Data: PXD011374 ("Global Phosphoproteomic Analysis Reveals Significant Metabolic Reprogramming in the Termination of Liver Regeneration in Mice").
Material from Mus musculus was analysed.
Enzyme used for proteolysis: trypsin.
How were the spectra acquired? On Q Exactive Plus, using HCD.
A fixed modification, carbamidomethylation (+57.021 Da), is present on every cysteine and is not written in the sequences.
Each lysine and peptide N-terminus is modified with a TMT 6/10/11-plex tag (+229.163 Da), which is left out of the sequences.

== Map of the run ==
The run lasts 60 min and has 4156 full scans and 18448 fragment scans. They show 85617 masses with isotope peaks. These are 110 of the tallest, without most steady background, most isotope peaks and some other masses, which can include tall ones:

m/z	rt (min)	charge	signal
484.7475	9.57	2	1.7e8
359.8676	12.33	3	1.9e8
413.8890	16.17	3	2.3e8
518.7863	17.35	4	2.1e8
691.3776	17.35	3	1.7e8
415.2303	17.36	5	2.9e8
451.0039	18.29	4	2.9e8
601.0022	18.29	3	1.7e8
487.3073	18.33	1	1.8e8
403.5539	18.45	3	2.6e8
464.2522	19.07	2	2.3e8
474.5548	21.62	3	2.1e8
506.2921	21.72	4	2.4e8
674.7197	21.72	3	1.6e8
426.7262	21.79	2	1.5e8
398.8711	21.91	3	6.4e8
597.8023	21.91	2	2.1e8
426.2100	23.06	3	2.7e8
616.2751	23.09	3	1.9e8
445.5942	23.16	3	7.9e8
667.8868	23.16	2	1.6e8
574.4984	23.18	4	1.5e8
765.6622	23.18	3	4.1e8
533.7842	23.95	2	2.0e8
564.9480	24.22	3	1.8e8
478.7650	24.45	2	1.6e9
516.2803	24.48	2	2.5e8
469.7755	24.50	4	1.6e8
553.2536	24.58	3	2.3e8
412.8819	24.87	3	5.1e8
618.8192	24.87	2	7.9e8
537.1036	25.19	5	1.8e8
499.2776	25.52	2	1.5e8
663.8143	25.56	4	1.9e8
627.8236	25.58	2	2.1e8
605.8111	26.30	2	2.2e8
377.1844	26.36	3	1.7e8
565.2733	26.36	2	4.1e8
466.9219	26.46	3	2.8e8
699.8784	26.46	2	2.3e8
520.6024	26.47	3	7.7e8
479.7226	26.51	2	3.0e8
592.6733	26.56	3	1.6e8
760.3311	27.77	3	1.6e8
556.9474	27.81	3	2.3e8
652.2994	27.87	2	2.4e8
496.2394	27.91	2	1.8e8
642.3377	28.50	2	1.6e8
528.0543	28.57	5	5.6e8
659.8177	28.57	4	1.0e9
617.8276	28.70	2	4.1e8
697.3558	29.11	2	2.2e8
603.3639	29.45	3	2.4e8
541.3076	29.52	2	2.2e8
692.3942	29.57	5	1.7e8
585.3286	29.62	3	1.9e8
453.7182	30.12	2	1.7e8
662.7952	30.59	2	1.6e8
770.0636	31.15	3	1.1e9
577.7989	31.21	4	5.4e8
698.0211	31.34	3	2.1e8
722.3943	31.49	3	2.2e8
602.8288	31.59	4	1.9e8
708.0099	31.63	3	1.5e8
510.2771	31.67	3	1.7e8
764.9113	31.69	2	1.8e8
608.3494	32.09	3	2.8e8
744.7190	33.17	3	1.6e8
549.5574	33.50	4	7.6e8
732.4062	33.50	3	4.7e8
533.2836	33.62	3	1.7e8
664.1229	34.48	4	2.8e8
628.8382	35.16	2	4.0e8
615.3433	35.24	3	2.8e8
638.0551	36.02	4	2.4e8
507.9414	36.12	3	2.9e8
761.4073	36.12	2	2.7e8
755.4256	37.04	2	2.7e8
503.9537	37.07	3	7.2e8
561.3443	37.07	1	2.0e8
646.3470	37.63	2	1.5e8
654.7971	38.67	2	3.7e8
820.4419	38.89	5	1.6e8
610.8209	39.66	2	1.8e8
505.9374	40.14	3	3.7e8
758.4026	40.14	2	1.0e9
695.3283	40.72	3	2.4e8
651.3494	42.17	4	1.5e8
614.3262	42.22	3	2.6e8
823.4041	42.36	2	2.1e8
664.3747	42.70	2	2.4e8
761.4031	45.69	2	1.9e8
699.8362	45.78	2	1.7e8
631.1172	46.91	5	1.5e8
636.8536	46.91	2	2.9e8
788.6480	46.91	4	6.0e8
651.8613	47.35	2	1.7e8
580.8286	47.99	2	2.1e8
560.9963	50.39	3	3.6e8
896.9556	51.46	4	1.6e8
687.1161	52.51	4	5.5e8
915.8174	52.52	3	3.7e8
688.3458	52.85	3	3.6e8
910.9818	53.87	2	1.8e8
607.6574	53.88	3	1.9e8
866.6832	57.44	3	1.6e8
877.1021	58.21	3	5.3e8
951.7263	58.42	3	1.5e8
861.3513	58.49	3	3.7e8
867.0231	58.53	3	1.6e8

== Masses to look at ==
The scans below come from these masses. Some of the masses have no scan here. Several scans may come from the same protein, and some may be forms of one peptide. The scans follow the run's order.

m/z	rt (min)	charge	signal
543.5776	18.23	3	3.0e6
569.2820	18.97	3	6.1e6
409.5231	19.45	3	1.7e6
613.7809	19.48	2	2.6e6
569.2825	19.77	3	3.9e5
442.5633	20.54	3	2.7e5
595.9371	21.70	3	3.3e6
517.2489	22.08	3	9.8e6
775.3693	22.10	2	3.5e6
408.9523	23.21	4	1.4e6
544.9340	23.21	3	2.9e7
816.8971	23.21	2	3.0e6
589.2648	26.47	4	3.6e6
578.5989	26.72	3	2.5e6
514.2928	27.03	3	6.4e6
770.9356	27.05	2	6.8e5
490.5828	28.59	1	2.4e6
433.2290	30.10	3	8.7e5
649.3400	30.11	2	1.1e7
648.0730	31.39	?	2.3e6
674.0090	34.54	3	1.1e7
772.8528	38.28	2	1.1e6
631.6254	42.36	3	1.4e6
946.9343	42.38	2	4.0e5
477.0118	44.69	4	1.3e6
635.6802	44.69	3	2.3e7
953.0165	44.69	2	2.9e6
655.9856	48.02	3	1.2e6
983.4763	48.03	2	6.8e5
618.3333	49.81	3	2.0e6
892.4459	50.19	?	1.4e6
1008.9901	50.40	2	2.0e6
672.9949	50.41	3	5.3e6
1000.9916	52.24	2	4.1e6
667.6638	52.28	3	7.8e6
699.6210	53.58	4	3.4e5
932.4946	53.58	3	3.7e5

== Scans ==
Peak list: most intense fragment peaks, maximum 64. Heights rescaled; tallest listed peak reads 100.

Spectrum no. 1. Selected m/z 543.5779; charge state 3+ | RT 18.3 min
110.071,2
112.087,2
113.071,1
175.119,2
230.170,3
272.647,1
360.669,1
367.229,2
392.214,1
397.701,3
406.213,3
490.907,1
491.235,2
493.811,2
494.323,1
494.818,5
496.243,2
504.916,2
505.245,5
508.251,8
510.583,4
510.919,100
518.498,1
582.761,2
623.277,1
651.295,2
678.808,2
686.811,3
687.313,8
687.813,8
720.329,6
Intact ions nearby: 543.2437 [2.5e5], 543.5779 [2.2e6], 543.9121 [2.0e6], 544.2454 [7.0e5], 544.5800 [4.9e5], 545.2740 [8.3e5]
What each peak is:
175.119 → y1
367.229 → b1
406.213 → b4++
508.251 → y4-H3PO4
623.277 → y5-H3PO4
720.329 → y6-H3PO4
360.669 → y6-H3PO4++
582.761 → y9-H3PO4++
397.701 → b4-NH3++
678.808 → b9-H3PO4++
510.919 → p-H3PO4+++
110.071 → immonium H
112.087 → immonium R-NH3
230.170 → cleaved tag
Top candidate: HCQRPDTYS(+79.97)R (0.60); else HCQRPDT(+79.97)YSR (0.40)

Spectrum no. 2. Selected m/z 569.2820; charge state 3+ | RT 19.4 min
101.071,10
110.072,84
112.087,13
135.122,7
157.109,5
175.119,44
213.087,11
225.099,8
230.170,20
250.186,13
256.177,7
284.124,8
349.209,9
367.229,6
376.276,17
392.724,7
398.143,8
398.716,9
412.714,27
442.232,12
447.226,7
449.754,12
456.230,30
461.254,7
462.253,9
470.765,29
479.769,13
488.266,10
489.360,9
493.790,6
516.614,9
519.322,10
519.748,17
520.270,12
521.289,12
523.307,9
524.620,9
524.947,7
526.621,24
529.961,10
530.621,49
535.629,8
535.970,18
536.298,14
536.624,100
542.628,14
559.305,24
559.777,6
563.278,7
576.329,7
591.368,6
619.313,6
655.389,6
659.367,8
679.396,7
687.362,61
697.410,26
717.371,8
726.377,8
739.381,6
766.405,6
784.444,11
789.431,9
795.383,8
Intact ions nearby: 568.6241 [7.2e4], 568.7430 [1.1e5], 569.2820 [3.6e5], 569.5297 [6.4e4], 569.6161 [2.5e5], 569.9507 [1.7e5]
What each peak is:
175.119 → y1
795.383 → y6
488.266 → b3
559.305 → b4
687.362 → b5
412.714 → b6++
456.230 → b7++
157.109 → y1-H2O
697.410 → y6-H3PO4
349.209 → y6-H3PO4++
784.444 → y7-H3PO4
392.724 → y7-H3PO4++
461.254 → y8-H3PO4++
447.226 → b7-H2O++
717.371 → b12-H3PO4++
659.367 → a5
536.624 → p-H3PO4+++
563.278 → p-H2O+++
225.099 → int HS
101.071 → immonium Q
110.072 → immonium H
112.087 → immonium R-NH3
230.170 → cleaved tag
Top candidate: GNSAQHSPSS(+79.97)LRR (0.60); else GNSAQHSPS(+79.97)SLRR (0.35)

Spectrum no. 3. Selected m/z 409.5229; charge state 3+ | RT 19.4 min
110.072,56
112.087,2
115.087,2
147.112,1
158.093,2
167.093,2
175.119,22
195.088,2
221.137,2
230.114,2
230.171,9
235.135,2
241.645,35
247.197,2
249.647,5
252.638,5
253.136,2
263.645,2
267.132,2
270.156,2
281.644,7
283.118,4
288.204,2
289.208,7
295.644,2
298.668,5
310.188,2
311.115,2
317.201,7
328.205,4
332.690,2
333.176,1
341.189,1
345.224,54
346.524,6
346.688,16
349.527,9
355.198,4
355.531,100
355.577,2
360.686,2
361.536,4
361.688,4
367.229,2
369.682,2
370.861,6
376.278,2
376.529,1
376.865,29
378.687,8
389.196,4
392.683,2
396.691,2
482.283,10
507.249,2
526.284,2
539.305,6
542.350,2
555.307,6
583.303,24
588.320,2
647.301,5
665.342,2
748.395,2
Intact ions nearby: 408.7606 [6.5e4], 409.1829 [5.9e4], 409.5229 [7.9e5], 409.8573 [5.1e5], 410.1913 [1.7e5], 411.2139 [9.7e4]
What each peak is:
175.119 → y1
288.204 → y2
345.224 → y3
482.283 → y4
241.645 → y4++
539.305 → y5
270.156 → y5++
298.668 → y6++
317.201 → b1
158.093 → y1-NH3
665.342 → y7-H3PO4
333.176 → y7-H3PO4++
647.301 → b5-H3PO4
392.683 → b6-H3PO4++
289.208 → a1
376.865 → p-H3PO4+++
167.093 → int GH-CO
195.088 → int GH
110.072 → immonium H
112.087 → immonium R-NH3
230.171 → cleaved tag
Top candidate: SM(+15.99)S(+79.97)GGHGLR (0.98)

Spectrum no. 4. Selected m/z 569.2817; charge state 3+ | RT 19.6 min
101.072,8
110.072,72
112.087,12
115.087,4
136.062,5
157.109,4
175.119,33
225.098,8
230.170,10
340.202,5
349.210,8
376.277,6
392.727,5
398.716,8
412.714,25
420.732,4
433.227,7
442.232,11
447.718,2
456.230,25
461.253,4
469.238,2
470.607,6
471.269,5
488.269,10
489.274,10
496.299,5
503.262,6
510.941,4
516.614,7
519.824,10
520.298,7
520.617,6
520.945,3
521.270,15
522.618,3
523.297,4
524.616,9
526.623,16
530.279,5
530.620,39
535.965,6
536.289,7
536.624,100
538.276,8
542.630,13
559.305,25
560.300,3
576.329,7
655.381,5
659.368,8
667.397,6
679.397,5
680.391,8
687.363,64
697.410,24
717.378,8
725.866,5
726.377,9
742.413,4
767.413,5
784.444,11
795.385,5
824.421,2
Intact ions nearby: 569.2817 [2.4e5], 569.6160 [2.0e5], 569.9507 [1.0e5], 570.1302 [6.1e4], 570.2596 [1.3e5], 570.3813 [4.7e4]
What each peak is:
175.119 → y1
795.385 → y6
488.269 → b3
559.305 → b4
687.363 → b5
824.421 → b6
412.714 → b6++
456.230 → b7++
157.109 → y1-H2O
697.410 → y6-H3PO4
349.210 → y6-H3PO4++
784.444 → y7-H3PO4
392.727 → y7-H3PO4++
461.253 → y8-H3PO4++
447.718 → b7-NH3++
717.378 → b12-H3PO4++
659.368 → a5
536.624 → p-H3PO4+++
225.098 → int HS
101.072 → immonium Q
110.072 → immonium H
112.087 → immonium R-NH3
230.170 → cleaved tag
Top candidate: GNSAQHSPSS(+79.97)LRR (0.65); else GNSAQHSPS(+79.97)SLRR (0.35)

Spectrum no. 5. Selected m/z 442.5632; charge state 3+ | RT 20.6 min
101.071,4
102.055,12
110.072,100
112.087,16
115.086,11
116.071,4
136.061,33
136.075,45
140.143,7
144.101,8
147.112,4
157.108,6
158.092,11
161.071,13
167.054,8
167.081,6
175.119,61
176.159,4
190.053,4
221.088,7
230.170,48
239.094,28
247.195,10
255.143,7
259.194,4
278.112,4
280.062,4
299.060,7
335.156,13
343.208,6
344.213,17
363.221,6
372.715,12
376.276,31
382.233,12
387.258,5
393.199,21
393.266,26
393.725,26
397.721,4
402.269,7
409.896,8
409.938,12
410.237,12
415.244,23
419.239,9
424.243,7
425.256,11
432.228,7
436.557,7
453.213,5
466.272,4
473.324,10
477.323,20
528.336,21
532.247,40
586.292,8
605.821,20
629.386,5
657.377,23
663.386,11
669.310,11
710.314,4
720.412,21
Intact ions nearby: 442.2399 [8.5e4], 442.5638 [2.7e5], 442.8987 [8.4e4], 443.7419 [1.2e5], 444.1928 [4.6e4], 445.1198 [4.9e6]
What each peak is:
175.119 → y1
532.247 → y5
669.310 → y6
335.156 → y6++
344.213 → b1
415.244 → b2
528.336 → b3
657.377 → b4
397.721 → b5++
157.108 → y1-H2O
158.092 → y1-NH3
387.258 → a2
629.386 → a4
436.557 → p-H2O+++
101.071 → immonium Q
102.055 → immonium E
110.072 → immonium H
112.087 → immonium R-NH3
230.170 → cleaved tag
Top candidate: NALEHGGQDR (0.99)

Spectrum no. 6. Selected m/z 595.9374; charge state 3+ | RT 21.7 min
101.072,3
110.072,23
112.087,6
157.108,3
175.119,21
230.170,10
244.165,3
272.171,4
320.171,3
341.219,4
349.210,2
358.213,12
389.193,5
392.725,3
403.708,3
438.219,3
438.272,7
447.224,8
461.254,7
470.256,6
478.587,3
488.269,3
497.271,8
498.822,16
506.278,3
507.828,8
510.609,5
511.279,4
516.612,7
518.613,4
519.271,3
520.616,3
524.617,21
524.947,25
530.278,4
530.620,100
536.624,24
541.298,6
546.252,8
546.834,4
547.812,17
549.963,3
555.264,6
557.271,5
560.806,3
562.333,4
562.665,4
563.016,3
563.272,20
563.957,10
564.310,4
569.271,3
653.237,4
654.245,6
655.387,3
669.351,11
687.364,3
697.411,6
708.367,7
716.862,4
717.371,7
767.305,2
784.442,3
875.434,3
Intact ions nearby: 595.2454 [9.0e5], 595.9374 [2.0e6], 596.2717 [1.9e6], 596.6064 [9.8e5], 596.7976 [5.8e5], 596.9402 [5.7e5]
What each peak is:
175.119 → y1
157.108 → y1-H2O
697.411 → y6-H3PO4
349.210 → y6-H3PO4++
389.193 → y6-H2O++
784.442 → y7-H3PO4
392.725 → y7-H3PO4++
461.254 → y8-H3PO4++
560.806 → y10-H3PO4++
470.256 → b3-H3PO4
541.298 → b4-H3PO4
669.351 → b5-H3PO4
403.708 → b6-H3PO4++
447.224 → b7-H3PO4++
563.272 → p-H3PO4+++
101.072 → immonium Q
110.072 → immonium H
112.087 → immonium R-NH3
230.170 → cleaved tag
Top candidate: GNS(+79.97)AQHSPSS(+79.97)LRR (0.45); else GNS(+79.97)AQHSPS(+79.97)SLRR (0.35); else GNS(+79.97)AQHS(+79.97)PSSLRR (0.15)

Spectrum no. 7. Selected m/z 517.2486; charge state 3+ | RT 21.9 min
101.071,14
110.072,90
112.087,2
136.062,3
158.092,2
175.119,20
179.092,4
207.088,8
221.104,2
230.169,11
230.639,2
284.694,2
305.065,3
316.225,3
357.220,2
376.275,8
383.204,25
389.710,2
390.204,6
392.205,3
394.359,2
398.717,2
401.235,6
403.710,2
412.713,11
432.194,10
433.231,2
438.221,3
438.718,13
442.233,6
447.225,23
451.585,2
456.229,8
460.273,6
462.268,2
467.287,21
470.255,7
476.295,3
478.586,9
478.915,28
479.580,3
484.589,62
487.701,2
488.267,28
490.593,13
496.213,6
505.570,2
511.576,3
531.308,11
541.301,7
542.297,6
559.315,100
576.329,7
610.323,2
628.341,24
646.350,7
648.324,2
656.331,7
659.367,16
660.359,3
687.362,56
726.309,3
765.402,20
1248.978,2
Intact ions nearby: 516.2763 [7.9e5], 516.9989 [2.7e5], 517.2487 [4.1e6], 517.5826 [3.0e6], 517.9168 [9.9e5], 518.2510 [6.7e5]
What each peak is:
175.119 → y1
462.268 → y4
432.194 → y7++
401.235 → b2
488.267 → b3
687.362 → b5
412.713 → b6++
496.213 → b7++
158.092 → y1-NH3
357.220 → y3-H2O
542.297 → y5-NH3
628.341 → y6-H3PO4
765.402 → y7-H3PO4
383.204 → y7-H3PO4++
470.255 → b3-H2O
403.710 → b6-H2O++
447.225 → b7-H3PO4++
487.701 → b7-NH3++
460.273 → a3
659.367 → a5
484.589 → p-H3PO4+++
511.576 → p-NH3+++
305.065 → int HS(+79.97)
101.071 → immonium Q
110.072 → immonium H
112.087 → immonium R-NH3
230.169 → cleaved tag
Top candidate: GNSAQHS(+79.97)PSSLR (0.98)

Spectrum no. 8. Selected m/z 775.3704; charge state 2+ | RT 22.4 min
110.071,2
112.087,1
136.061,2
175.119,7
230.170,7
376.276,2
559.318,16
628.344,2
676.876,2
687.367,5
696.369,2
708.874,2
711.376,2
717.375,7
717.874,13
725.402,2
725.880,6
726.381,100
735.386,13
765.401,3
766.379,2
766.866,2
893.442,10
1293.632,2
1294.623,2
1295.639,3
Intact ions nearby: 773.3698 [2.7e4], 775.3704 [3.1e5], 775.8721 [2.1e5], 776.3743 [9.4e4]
What each peak is:
175.119 → y1
559.318 → y5
687.367 → b5
628.344 → y6-H3PO4
765.401 → y7-H3PO4
893.442 → b7-H3PO4
726.381 → p-H3PO4++
766.379 → p-H2O++
766.866 → p-NH3++
110.071 → immonium H
112.087 → immonium R-NH3
230.170 → cleaved tag
Top candidate: GNSAQHS(+79.97)PSSLR (0.90)

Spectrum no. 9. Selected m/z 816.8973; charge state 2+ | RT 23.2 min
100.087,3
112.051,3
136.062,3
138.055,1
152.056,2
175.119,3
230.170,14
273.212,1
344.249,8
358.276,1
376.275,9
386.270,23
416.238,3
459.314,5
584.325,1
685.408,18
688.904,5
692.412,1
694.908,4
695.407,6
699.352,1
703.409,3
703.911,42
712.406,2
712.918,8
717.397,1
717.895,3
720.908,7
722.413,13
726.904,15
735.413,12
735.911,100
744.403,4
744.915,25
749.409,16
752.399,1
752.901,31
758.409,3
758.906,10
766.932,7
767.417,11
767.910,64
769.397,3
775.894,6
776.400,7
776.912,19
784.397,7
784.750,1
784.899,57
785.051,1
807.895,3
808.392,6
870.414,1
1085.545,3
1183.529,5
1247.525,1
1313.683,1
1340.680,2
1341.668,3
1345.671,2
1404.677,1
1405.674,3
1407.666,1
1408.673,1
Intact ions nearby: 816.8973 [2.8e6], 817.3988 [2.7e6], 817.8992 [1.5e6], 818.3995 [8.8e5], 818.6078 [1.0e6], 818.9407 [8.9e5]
What each peak is:
376.275 → y1
749.409 → y4
1247.525 → y8
386.270 → b1
717.397 → b4
459.314 → y2-CH4SO
685.408 → y4-CH4SO
1183.529 → y8-CH4SO
358.276 → a1
767.910 → p-H3PO4++
784.899 → p-CH4SO++
807.895 → p-H2O++
808.392 → p-NH3++
230.170 → cleaved tag
Top candidate: RPM(+15.99)SS(+79.97)PEM(+15.99)K (0.90); else RPM(+15.99)S(+79.97)SPEM(+15.99)K (0.05)

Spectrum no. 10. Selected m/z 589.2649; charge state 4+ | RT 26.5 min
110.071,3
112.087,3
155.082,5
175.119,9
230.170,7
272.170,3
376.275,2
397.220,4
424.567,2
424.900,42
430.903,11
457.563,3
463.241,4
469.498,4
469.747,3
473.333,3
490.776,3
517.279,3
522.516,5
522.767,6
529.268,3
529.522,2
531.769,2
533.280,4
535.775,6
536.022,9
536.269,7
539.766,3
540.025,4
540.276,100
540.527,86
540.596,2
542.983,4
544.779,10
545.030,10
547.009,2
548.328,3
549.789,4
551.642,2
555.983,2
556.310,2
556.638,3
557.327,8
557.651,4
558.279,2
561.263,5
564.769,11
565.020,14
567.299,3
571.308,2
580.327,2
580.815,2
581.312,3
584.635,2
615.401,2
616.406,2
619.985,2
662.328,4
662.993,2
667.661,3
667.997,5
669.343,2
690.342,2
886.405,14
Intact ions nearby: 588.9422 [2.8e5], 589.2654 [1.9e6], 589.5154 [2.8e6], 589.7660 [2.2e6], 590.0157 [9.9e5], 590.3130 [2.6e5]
What each peak is: none made
Top candidate: not identified

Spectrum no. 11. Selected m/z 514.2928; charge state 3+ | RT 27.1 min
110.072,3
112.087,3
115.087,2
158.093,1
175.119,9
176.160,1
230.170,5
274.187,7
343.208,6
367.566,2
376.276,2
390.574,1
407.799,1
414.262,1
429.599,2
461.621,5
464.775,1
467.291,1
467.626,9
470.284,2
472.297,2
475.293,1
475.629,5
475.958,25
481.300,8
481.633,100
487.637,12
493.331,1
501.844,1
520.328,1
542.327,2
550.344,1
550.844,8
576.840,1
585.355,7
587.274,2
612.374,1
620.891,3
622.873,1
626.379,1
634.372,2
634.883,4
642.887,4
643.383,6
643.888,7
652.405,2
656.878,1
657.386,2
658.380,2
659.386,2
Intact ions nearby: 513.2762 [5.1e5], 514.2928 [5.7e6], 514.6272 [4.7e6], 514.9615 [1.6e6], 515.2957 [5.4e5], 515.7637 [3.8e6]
What each peak is:
175.119 → y1
274.187 → y2
493.331 → b4++
550.844 → b5++
158.093 → y1-NH3
343.208 → y3-H3PO4
587.274 → y5-H3PO4
542.327 → b5-NH3++
585.355 → b6-H3PO4++
634.883 → b7-H3PO4++
481.633 → p-H3PO4+++
112.087 → immonium R-NH3
230.170 → cleaved tag
Top candidate: LKREDS(+79.97)VR (0.99)

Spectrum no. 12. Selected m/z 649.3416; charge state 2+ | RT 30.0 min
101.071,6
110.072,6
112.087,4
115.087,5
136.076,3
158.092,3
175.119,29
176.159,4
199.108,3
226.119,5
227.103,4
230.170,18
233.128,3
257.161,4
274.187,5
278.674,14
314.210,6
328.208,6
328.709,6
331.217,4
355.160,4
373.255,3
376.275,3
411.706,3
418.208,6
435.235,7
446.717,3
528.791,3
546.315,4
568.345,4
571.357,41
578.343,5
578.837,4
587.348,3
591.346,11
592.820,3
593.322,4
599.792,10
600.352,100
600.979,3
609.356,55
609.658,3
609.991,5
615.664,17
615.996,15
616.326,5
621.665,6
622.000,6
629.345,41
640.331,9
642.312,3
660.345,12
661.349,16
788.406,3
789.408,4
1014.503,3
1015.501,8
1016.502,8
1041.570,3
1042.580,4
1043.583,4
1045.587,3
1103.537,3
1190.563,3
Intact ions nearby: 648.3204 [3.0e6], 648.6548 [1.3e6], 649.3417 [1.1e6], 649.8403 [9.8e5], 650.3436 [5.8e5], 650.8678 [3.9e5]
What each peak is:
175.119 → y1
274.187 → y2
373.255 → y3
571.357 → y5
331.217 → b1
158.092 → y1-NH3
257.161 → y2-NH3
629.345 → b4-H3PO4
600.352 → p-H3PO4++
640.331 → p-H2O++
199.108 → int PT
112.087 → immonium R-NH3
230.170 → cleaved tag
Top candidate: TTNT(+79.97)PTVVR (0.98)

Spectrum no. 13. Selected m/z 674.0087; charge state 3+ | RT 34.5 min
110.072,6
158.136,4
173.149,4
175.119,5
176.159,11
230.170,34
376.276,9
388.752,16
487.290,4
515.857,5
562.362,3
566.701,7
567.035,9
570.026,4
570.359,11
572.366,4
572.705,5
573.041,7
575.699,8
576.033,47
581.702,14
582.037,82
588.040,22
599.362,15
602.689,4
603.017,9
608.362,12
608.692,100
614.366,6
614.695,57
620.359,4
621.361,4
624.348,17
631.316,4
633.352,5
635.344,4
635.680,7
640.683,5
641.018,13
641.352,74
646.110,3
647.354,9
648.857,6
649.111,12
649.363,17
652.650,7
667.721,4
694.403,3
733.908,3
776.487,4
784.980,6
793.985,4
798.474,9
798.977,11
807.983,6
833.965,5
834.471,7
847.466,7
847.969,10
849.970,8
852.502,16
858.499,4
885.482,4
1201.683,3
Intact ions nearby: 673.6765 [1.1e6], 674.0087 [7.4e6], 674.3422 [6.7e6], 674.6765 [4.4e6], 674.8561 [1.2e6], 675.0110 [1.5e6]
What each peak is: none made
Top candidate: none found

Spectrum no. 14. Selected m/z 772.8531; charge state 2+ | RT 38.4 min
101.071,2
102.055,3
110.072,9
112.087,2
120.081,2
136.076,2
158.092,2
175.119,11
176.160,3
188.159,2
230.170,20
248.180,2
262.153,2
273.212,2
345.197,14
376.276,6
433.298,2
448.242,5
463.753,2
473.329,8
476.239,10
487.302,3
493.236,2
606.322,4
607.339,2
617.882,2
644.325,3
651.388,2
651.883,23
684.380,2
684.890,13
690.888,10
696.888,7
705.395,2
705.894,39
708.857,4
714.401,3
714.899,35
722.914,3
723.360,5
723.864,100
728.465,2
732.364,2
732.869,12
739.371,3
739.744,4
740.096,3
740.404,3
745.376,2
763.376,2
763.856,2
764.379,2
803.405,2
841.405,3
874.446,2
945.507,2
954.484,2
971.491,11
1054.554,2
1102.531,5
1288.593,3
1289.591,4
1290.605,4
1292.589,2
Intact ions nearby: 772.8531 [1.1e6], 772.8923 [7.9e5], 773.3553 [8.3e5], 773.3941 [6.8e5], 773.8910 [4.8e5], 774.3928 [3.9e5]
What each peak is:
175.119 → y1
262.153 → y2
493.236 → y5
606.322 → y6
345.197 → b1
476.239 → b2
644.325 → b4
158.092 → y1-NH3
732.364 → y8-H3PO4
803.405 → y9-H3PO4
874.446 → y10-H3PO4
971.491 → y11-H3PO4
1102.531 → y12-H3PO4
841.405 → b7-H3PO4
954.484 → b8-H3PO4
448.242 → a2
723.864 → p-H3PO4++
763.856 → p-H2O++
112.087 → immonium R-NH3
230.170 → cleaved tag
Top candidate: DMPAAGS(+79.97)LGSSSR (0.99)

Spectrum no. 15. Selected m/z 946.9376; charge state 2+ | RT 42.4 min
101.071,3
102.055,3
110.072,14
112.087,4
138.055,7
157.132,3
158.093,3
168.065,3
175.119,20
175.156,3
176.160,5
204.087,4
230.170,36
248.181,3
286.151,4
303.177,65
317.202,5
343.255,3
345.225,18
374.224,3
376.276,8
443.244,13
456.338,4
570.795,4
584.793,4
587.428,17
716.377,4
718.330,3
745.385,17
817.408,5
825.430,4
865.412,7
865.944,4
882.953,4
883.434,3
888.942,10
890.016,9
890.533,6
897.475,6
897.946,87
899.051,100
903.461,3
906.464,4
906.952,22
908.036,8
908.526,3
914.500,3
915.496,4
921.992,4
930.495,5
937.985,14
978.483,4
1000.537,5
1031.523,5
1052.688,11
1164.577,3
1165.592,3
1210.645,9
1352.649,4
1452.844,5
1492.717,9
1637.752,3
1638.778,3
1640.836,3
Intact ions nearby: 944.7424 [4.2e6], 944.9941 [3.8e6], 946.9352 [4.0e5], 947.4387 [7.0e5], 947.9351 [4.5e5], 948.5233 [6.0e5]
What each peak is:
175.119 → y1
303.177 → y2
978.483 → y9
1164.577 → y11
1352.649 → y13
317.202 → b1
374.224 → b2
158.093 → y1-NH3
286.151 → y2-NH3
443.244 → b3-H3PO4
817.408 → b7-H3PO4
930.495 → b8-H3PO4
1492.717 → b14-H3PO4
897.946 → p-H3PO4++
101.071 → immonium Q
112.087 → immonium R-NH3
230.170 → cleaved tag
Top candidate: SGS(+79.97)GMSVISSSSVDQR (0.98)

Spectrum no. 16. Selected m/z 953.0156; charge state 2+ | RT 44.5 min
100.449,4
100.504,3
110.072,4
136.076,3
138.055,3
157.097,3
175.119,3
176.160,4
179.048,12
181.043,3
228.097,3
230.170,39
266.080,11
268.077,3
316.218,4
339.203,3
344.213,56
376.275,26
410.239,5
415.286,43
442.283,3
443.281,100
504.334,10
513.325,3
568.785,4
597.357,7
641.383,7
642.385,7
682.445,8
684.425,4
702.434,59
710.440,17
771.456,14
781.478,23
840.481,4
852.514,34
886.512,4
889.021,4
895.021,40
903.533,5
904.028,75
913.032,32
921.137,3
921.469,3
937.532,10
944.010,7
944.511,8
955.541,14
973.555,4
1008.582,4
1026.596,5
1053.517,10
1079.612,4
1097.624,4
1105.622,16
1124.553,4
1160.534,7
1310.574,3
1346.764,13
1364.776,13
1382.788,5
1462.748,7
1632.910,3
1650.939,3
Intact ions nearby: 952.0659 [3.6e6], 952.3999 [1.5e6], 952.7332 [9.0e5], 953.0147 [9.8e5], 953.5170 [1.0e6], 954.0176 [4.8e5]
What each peak is:
376.275 → y1
504.334 → y2
702.434 → y4
1053.517 → y7
1124.553 → y8
1462.748 → y12
344.213 → b1
443.281 → b2
597.357 → b4
710.440 → b5
781.478 → b6
852.514 → b7
684.425 → y4-H2O
771.456 → y5-H3PO4
955.541 → y7-H3PO4
1097.624 → y9-H3PO4
1364.776 → y12-H3PO4
1105.622 → b10-H3PO4
316.218 → a1
415.286 → a2
682.445 → a5
904.028 → p-H3PO4++
944.010 → p-H2O++
944.511 → p-NH3++
339.203 → int PGLA
410.239 → int PGLAA
230.170 → cleaved tag
Top candidate: NVPGLAAPSS(+79.97)PTQK (0.95)

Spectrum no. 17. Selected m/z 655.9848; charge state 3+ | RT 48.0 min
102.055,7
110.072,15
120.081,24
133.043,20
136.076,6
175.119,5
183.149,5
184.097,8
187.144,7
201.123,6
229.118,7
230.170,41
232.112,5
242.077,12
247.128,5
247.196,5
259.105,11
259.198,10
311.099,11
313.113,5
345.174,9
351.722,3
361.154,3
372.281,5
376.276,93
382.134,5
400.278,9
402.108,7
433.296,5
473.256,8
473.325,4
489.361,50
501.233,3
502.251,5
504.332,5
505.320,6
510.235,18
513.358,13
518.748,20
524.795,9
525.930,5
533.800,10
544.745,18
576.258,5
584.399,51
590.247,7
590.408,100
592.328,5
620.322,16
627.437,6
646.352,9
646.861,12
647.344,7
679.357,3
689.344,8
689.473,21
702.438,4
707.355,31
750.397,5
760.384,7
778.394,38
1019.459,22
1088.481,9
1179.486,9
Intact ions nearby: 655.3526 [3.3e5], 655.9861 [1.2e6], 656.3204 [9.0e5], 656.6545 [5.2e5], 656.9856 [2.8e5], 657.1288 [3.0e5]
What each peak is:
376.276 → y1
489.361 → y2
590.408 → y3
689.473 → y4
473.256 → b2
620.322 → b3
707.355 → b4
778.394 → b5
689.344 → b4-H2O
760.384 → b5-H2O
1019.459 → b8-H3PO4
1179.486 → b9-H3PO4
592.328 → a3
679.357 → a4
750.397 → a5
201.123 → int VT
361.154 → int CVT
102.055 → immonium E
120.081 → immonium F
133.043 → immonium C(cam)
230.170 → cleaved tag
Top candidate: ENFSAGS(+79.97)DCVTLK (0.99)

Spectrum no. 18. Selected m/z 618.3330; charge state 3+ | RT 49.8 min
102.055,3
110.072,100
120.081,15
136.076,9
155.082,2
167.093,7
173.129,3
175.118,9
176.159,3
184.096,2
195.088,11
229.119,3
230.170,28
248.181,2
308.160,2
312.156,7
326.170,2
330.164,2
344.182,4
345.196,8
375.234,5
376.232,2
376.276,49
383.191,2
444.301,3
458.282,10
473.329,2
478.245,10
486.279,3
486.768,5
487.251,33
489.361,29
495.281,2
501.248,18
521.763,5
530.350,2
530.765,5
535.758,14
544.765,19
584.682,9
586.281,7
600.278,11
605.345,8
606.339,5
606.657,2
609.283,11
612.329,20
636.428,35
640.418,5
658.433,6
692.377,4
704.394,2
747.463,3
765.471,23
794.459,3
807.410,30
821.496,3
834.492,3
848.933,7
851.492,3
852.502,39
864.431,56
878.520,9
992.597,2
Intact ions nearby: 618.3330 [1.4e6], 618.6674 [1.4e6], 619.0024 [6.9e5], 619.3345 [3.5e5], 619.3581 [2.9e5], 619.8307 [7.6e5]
What each peak is:
376.276 → y1
489.361 → y2
636.428 → y3
765.471 → y4
852.502 → y5
495.281 → y6++
345.196 → b1
458.282 → b2
605.345 → b3
692.377 → b4
807.410 → b5
864.431 → b6
501.248 → b7++
544.765 → b8++
609.283 → b9++
747.463 → y4-H2O
834.492 → y5-H2O
486.279 → y6-H2O++
486.768 → y6-NH3++
535.758 → b8-H2O++
600.278 → b9-H2O++
612.329 → p-H2O+++
167.093 → int GH-CO
195.088 → int GH
102.055 → immonium E
110.072 → immonium H
120.081 → immonium F
230.170 → cleaved tag
Top candidate: DLFSDGHSEFLK (0.99)

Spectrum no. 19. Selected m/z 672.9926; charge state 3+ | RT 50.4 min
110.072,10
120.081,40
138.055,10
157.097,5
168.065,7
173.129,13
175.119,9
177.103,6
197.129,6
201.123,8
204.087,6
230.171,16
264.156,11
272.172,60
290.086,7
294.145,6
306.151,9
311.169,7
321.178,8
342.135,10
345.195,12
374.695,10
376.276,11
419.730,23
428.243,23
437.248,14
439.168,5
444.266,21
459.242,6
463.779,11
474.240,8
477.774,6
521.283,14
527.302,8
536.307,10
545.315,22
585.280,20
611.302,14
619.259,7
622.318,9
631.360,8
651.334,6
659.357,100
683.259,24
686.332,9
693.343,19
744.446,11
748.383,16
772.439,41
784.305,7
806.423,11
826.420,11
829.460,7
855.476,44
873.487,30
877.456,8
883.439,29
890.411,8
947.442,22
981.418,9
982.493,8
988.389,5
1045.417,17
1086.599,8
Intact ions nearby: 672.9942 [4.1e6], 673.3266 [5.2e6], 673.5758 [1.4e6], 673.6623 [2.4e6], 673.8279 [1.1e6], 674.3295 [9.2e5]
What each peak is:
175.119 → y1
272.172 → y2
439.168 → y3
683.259 → y5
342.135 → y5++
784.305 → y6
988.389 → y8
1045.417 → y9
345.195 → b1
444.266 → b2
545.315 → b3
659.357 → b4
772.439 → b5
873.487 → b6
1086.599 → b9
585.280 → y5-H3PO4
619.259 → y5-CH4SO
686.332 → y6-H3PO4
890.411 → y8-H3PO4
947.442 → y9-H3PO4
981.418 → y9-CH4SO
527.302 → b3-H2O
855.476 → b6-H2O
631.360 → a4
744.446 → a5
157.097 → int VG
173.129 → int VT-CO
201.123 → int VT
120.081 → immonium F
230.171 → cleaved tag
Top candidate: DVTNLTVGGFTPM(+15.99)S(+79.97)PR (0.99)

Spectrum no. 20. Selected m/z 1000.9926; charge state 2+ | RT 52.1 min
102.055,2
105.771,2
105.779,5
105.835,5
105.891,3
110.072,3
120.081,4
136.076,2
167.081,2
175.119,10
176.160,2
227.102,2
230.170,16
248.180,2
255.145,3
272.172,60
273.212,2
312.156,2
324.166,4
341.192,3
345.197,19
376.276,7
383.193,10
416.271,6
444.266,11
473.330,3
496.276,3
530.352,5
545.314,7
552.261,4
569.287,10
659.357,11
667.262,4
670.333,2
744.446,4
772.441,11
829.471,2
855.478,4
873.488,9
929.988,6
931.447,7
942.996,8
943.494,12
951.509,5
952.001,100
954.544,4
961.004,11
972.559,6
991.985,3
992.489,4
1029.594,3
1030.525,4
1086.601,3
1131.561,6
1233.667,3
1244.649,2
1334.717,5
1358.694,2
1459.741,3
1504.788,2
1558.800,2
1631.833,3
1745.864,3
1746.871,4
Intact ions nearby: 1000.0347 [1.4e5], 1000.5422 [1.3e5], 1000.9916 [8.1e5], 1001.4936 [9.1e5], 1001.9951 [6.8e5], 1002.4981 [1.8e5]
Compared with scan 19, the neutral mass is about 15.99 Da lighter. The peaks in common include that scan's b2, b3, b4, b5, b6, b9, y1 and y2. Moved by the same mass: scan 19's y5 to 667.262.
What each peak is:
175.119 → y1
272.172 → y2
667.262 → y5
345.197 → b1
444.266 → b2
545.314 → b3
659.357 → b4
772.441 → b5
873.488 → b6
972.559 → b7
1086.601 → b9
1233.667 → b10
1334.717 → b11
255.145 → y2-NH3
341.192 → y3-H3PO4
569.287 → y5-H3PO4
670.333 → y6-H3PO4
931.447 → y9-H3PO4
1131.561 → y11-H3PO4
1244.649 → y12-H3PO4
1358.694 → y13-H3PO4
1459.741 → y14-H3PO4
1558.800 → y15-H3PO4
855.478 → b6-H2O
954.544 → b7-H2O
1631.833 → b14-H3PO4
416.271 → a2
744.446 → a5
952.001 → p-H3PO4++
991.985 → p-H2O++
120.081 → immonium F
230.170 → cleaved tag
992.489 → p-H2O++ M+1
Top candidate: DVTNLTVGGFTPMS(+79.97)PR (0.99)

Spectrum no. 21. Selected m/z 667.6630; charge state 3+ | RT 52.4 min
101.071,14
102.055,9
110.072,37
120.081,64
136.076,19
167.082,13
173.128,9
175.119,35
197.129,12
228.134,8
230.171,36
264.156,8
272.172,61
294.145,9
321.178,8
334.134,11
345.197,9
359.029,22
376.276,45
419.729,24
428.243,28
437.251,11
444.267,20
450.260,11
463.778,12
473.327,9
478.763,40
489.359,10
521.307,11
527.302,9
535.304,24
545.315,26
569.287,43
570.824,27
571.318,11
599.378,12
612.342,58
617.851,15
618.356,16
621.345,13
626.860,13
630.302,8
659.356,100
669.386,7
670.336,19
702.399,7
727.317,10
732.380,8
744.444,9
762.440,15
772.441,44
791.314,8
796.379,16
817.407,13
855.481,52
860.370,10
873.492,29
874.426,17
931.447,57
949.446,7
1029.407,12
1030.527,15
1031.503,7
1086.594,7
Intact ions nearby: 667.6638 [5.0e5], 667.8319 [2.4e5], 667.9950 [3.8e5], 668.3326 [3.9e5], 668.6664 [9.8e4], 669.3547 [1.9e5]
Same neutral mass as scan 20, in a different charge state and at about the same time. Recurring here: scan 20's b2, b3, b4, b5, b6, b9, y1 and y2.
What each peak is:
175.119 → y1
272.172 → y2
334.134 → y5++
1029.407 → y9
345.197 → b1
444.267 → b2
545.315 → b3
659.356 → b4
772.441 → b5
873.492 → b6
1086.594 → b9
569.287 → y5-H3PO4
670.336 → y6-H3PO4
817.407 → y7-H3PO4
874.426 → y8-H3PO4
931.447 → y9-H3PO4
1030.527 → y10-H3PO4
527.302 → b3-H2O
855.481 → b6-H2O
744.444 → a5
228.134 → int NL
120.081 → immonium F
230.171 → cleaved tag
Top candidate: DVTNLTVGGFTPMS(+79.97)PR (0.99)

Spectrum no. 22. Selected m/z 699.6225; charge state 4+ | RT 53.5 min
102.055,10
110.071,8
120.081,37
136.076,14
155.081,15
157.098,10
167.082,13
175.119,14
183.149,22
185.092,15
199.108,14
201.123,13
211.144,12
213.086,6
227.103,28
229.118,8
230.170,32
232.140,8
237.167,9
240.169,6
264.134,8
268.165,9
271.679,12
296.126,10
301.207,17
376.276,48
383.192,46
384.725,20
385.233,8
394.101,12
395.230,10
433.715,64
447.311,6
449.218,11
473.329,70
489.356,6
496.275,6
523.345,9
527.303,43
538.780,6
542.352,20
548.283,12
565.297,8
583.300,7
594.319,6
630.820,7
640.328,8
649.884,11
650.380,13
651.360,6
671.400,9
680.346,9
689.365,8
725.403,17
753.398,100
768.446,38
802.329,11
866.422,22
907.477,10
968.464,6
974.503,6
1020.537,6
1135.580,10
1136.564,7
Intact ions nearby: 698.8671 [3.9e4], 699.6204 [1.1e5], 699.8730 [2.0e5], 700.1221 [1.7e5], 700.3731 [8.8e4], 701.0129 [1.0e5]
What each peak is:
376.276 → y1
473.329 → y2
237.167 → y2++
640.328 → y3
866.422 → y5
433.715 → y5++
538.780 → y7++
630.820 → y9++
301.207 → b1
527.303 → b3
753.398 → b5
907.477 → b7
1135.580 → b9
542.352 → y3-H3PO4
271.679 → y3-H3PO4++
768.446 → y5-H3PO4
384.725 → y5-H3PO4++
725.403 → a5
155.081 → int PG
157.098 → int SP-CO
167.082 → int SP-H2O
183.149 → int PL-CO
185.092 → int SP
199.108 → int PE-CO
201.123 → int LS
211.144 → int PL
227.103 → int PE
229.118 → int LD
268.165 → int PGL
383.192 → int PGLD
394.101 → int PES(+79.97)
395.230 → int PSPL
496.275 → int PGLDL
102.055 → immonium E
230.170 → cleaved tag
Top candidate: APEPEPGLDLSLSPSPLPES(+79.97)PK (0.90)

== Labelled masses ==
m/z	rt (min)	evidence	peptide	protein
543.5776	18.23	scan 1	HCQRPDTYS(+79.97)R (site uncertain)	Tsc2
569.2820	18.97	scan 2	GNSAQHSPSS(+79.97)LRR (site uncertain)	Eepd1
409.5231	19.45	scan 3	SM(+15.99)S(+79.97)GGHGLR	Tsc2
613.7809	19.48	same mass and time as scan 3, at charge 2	SM(+15.99)S(+79.97)GGHGLR	Tsc2
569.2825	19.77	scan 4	GNSAQHSPSS(+79.97)LRR (site uncertain)	Eepd1
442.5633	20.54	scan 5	NALEHGGQDR	Ppp6r2
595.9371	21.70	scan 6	GNS(+79.97)AQHSPSS(+79.97)LRR (site uncertain)	Eepd1
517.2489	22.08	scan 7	GNSAQHS(+79.97)PSSLR	Eepd1
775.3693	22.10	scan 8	GNSAQHS(+79.97)PSSLR	Eepd1
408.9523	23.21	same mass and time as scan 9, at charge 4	RPM(+15.99)SS(+79.97)PEM(+15.99)K (site uncertain)	Hcfc1
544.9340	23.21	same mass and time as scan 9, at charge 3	RPM(+15.99)SS(+79.97)PEM(+15.99)K (site uncertain)	Hcfc1
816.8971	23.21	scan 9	RPM(+15.99)SS(+79.97)PEM(+15.99)K (site uncertain)	Hcfc1
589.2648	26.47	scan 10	unknown	-
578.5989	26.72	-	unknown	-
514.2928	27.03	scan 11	LKREDS(+79.97)VR	Itsn1
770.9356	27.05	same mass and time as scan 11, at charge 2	LKREDS(+79.97)VR	Itsn1
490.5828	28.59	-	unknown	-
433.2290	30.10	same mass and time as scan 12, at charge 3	TTNT(+79.97)PTVVR	Hcfc1
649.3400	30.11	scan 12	TTNT(+79.97)PTVVR	Hcfc1
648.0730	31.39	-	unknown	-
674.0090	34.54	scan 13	unknown	-
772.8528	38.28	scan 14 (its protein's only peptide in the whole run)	DMPAAGS(+79.97)LGSSSR	Fat1 (rests on one peptide)
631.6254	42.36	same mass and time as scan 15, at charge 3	SGS(+79.97)GMSVISSSSVDQR	Itsn1
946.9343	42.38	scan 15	SGS(+79.97)GMSVISSSSVDQR	Itsn1
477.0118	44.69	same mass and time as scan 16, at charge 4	NVPGLAAPSS(+79.97)PTQK	Ppp6r2
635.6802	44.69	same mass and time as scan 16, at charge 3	NVPGLAAPSS(+79.97)PTQK	Ppp6r2
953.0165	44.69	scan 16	NVPGLAAPSS(+79.97)PTQK	Ppp6r2
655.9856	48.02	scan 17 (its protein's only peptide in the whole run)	ENFSAGS(+79.97)DCVTLK	Fam110c (rests on one peptide)
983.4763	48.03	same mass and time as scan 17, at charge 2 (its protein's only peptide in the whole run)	ENFSAGS(+79.97)DCVTLK	Fam110c (rests on one peptide)
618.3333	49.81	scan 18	DLFSDGHSEFLK	Pdia3
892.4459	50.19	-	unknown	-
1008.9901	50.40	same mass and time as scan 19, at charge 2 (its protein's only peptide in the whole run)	DVTNLTVGGFTPM(+15.99)S(+79.97)PR	Supt5h (rests on one peptide)
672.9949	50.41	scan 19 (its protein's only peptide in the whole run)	DVTNLTVGGFTPM(+15.99)S(+79.97)PR	Supt5h (rests on one peptide)
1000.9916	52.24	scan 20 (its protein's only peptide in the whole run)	DVTNLTVGGFTPMS(+79.97)PR	Supt5h (rests on one peptide)
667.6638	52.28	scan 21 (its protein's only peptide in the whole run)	DVTNLTVGGFTPMS(+79.97)PR	Supt5h (rests on one peptide)
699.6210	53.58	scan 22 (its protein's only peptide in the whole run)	APEPEPGLDLSLSPSPLPES(+79.97)PK	Ppp1r35 (rests on one peptide)
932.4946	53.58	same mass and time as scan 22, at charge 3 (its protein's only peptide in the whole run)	APEPEPGLDLSLSPSPLPES(+79.97)PK	Ppp1r35 (rests on one peptide)

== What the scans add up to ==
- Scans 1 and 3: 2 peptides of Tuberin (Tsc2, Q61037). These scans cover residues 1130-1138 and 1328-1337 of its 1814 residues.
- Scans 2, 4, 6, 7 and 8: 2 peptides of Endonuclease/exonuclease/phosphatase family domain-containing protein 1 (Eepd1, Q3TGW2). These scans cover residues 104-116 of its 569 residues.
- Scans 5 and 16: 2 peptides of Serine/threonine-protein phosphatase 6 regulatory subunit 2 (Ppp6r2, Q8R3Q2). These scans cover residues 643-652 and 661-674 of its 923 residues.
- Scans 9 and 12: 2 peptides of Host cell factor 1 (Hcfc1, Q61191). These scans cover residues 1138-1146 and 2026-2034 of its 2045 residues.
- Scans 11 and 15: 2 peptides of Intersectin-1 (Itsn1, Q9Z0R4). These scans cover residues 313-328 and 680-687 of its 1714 residues.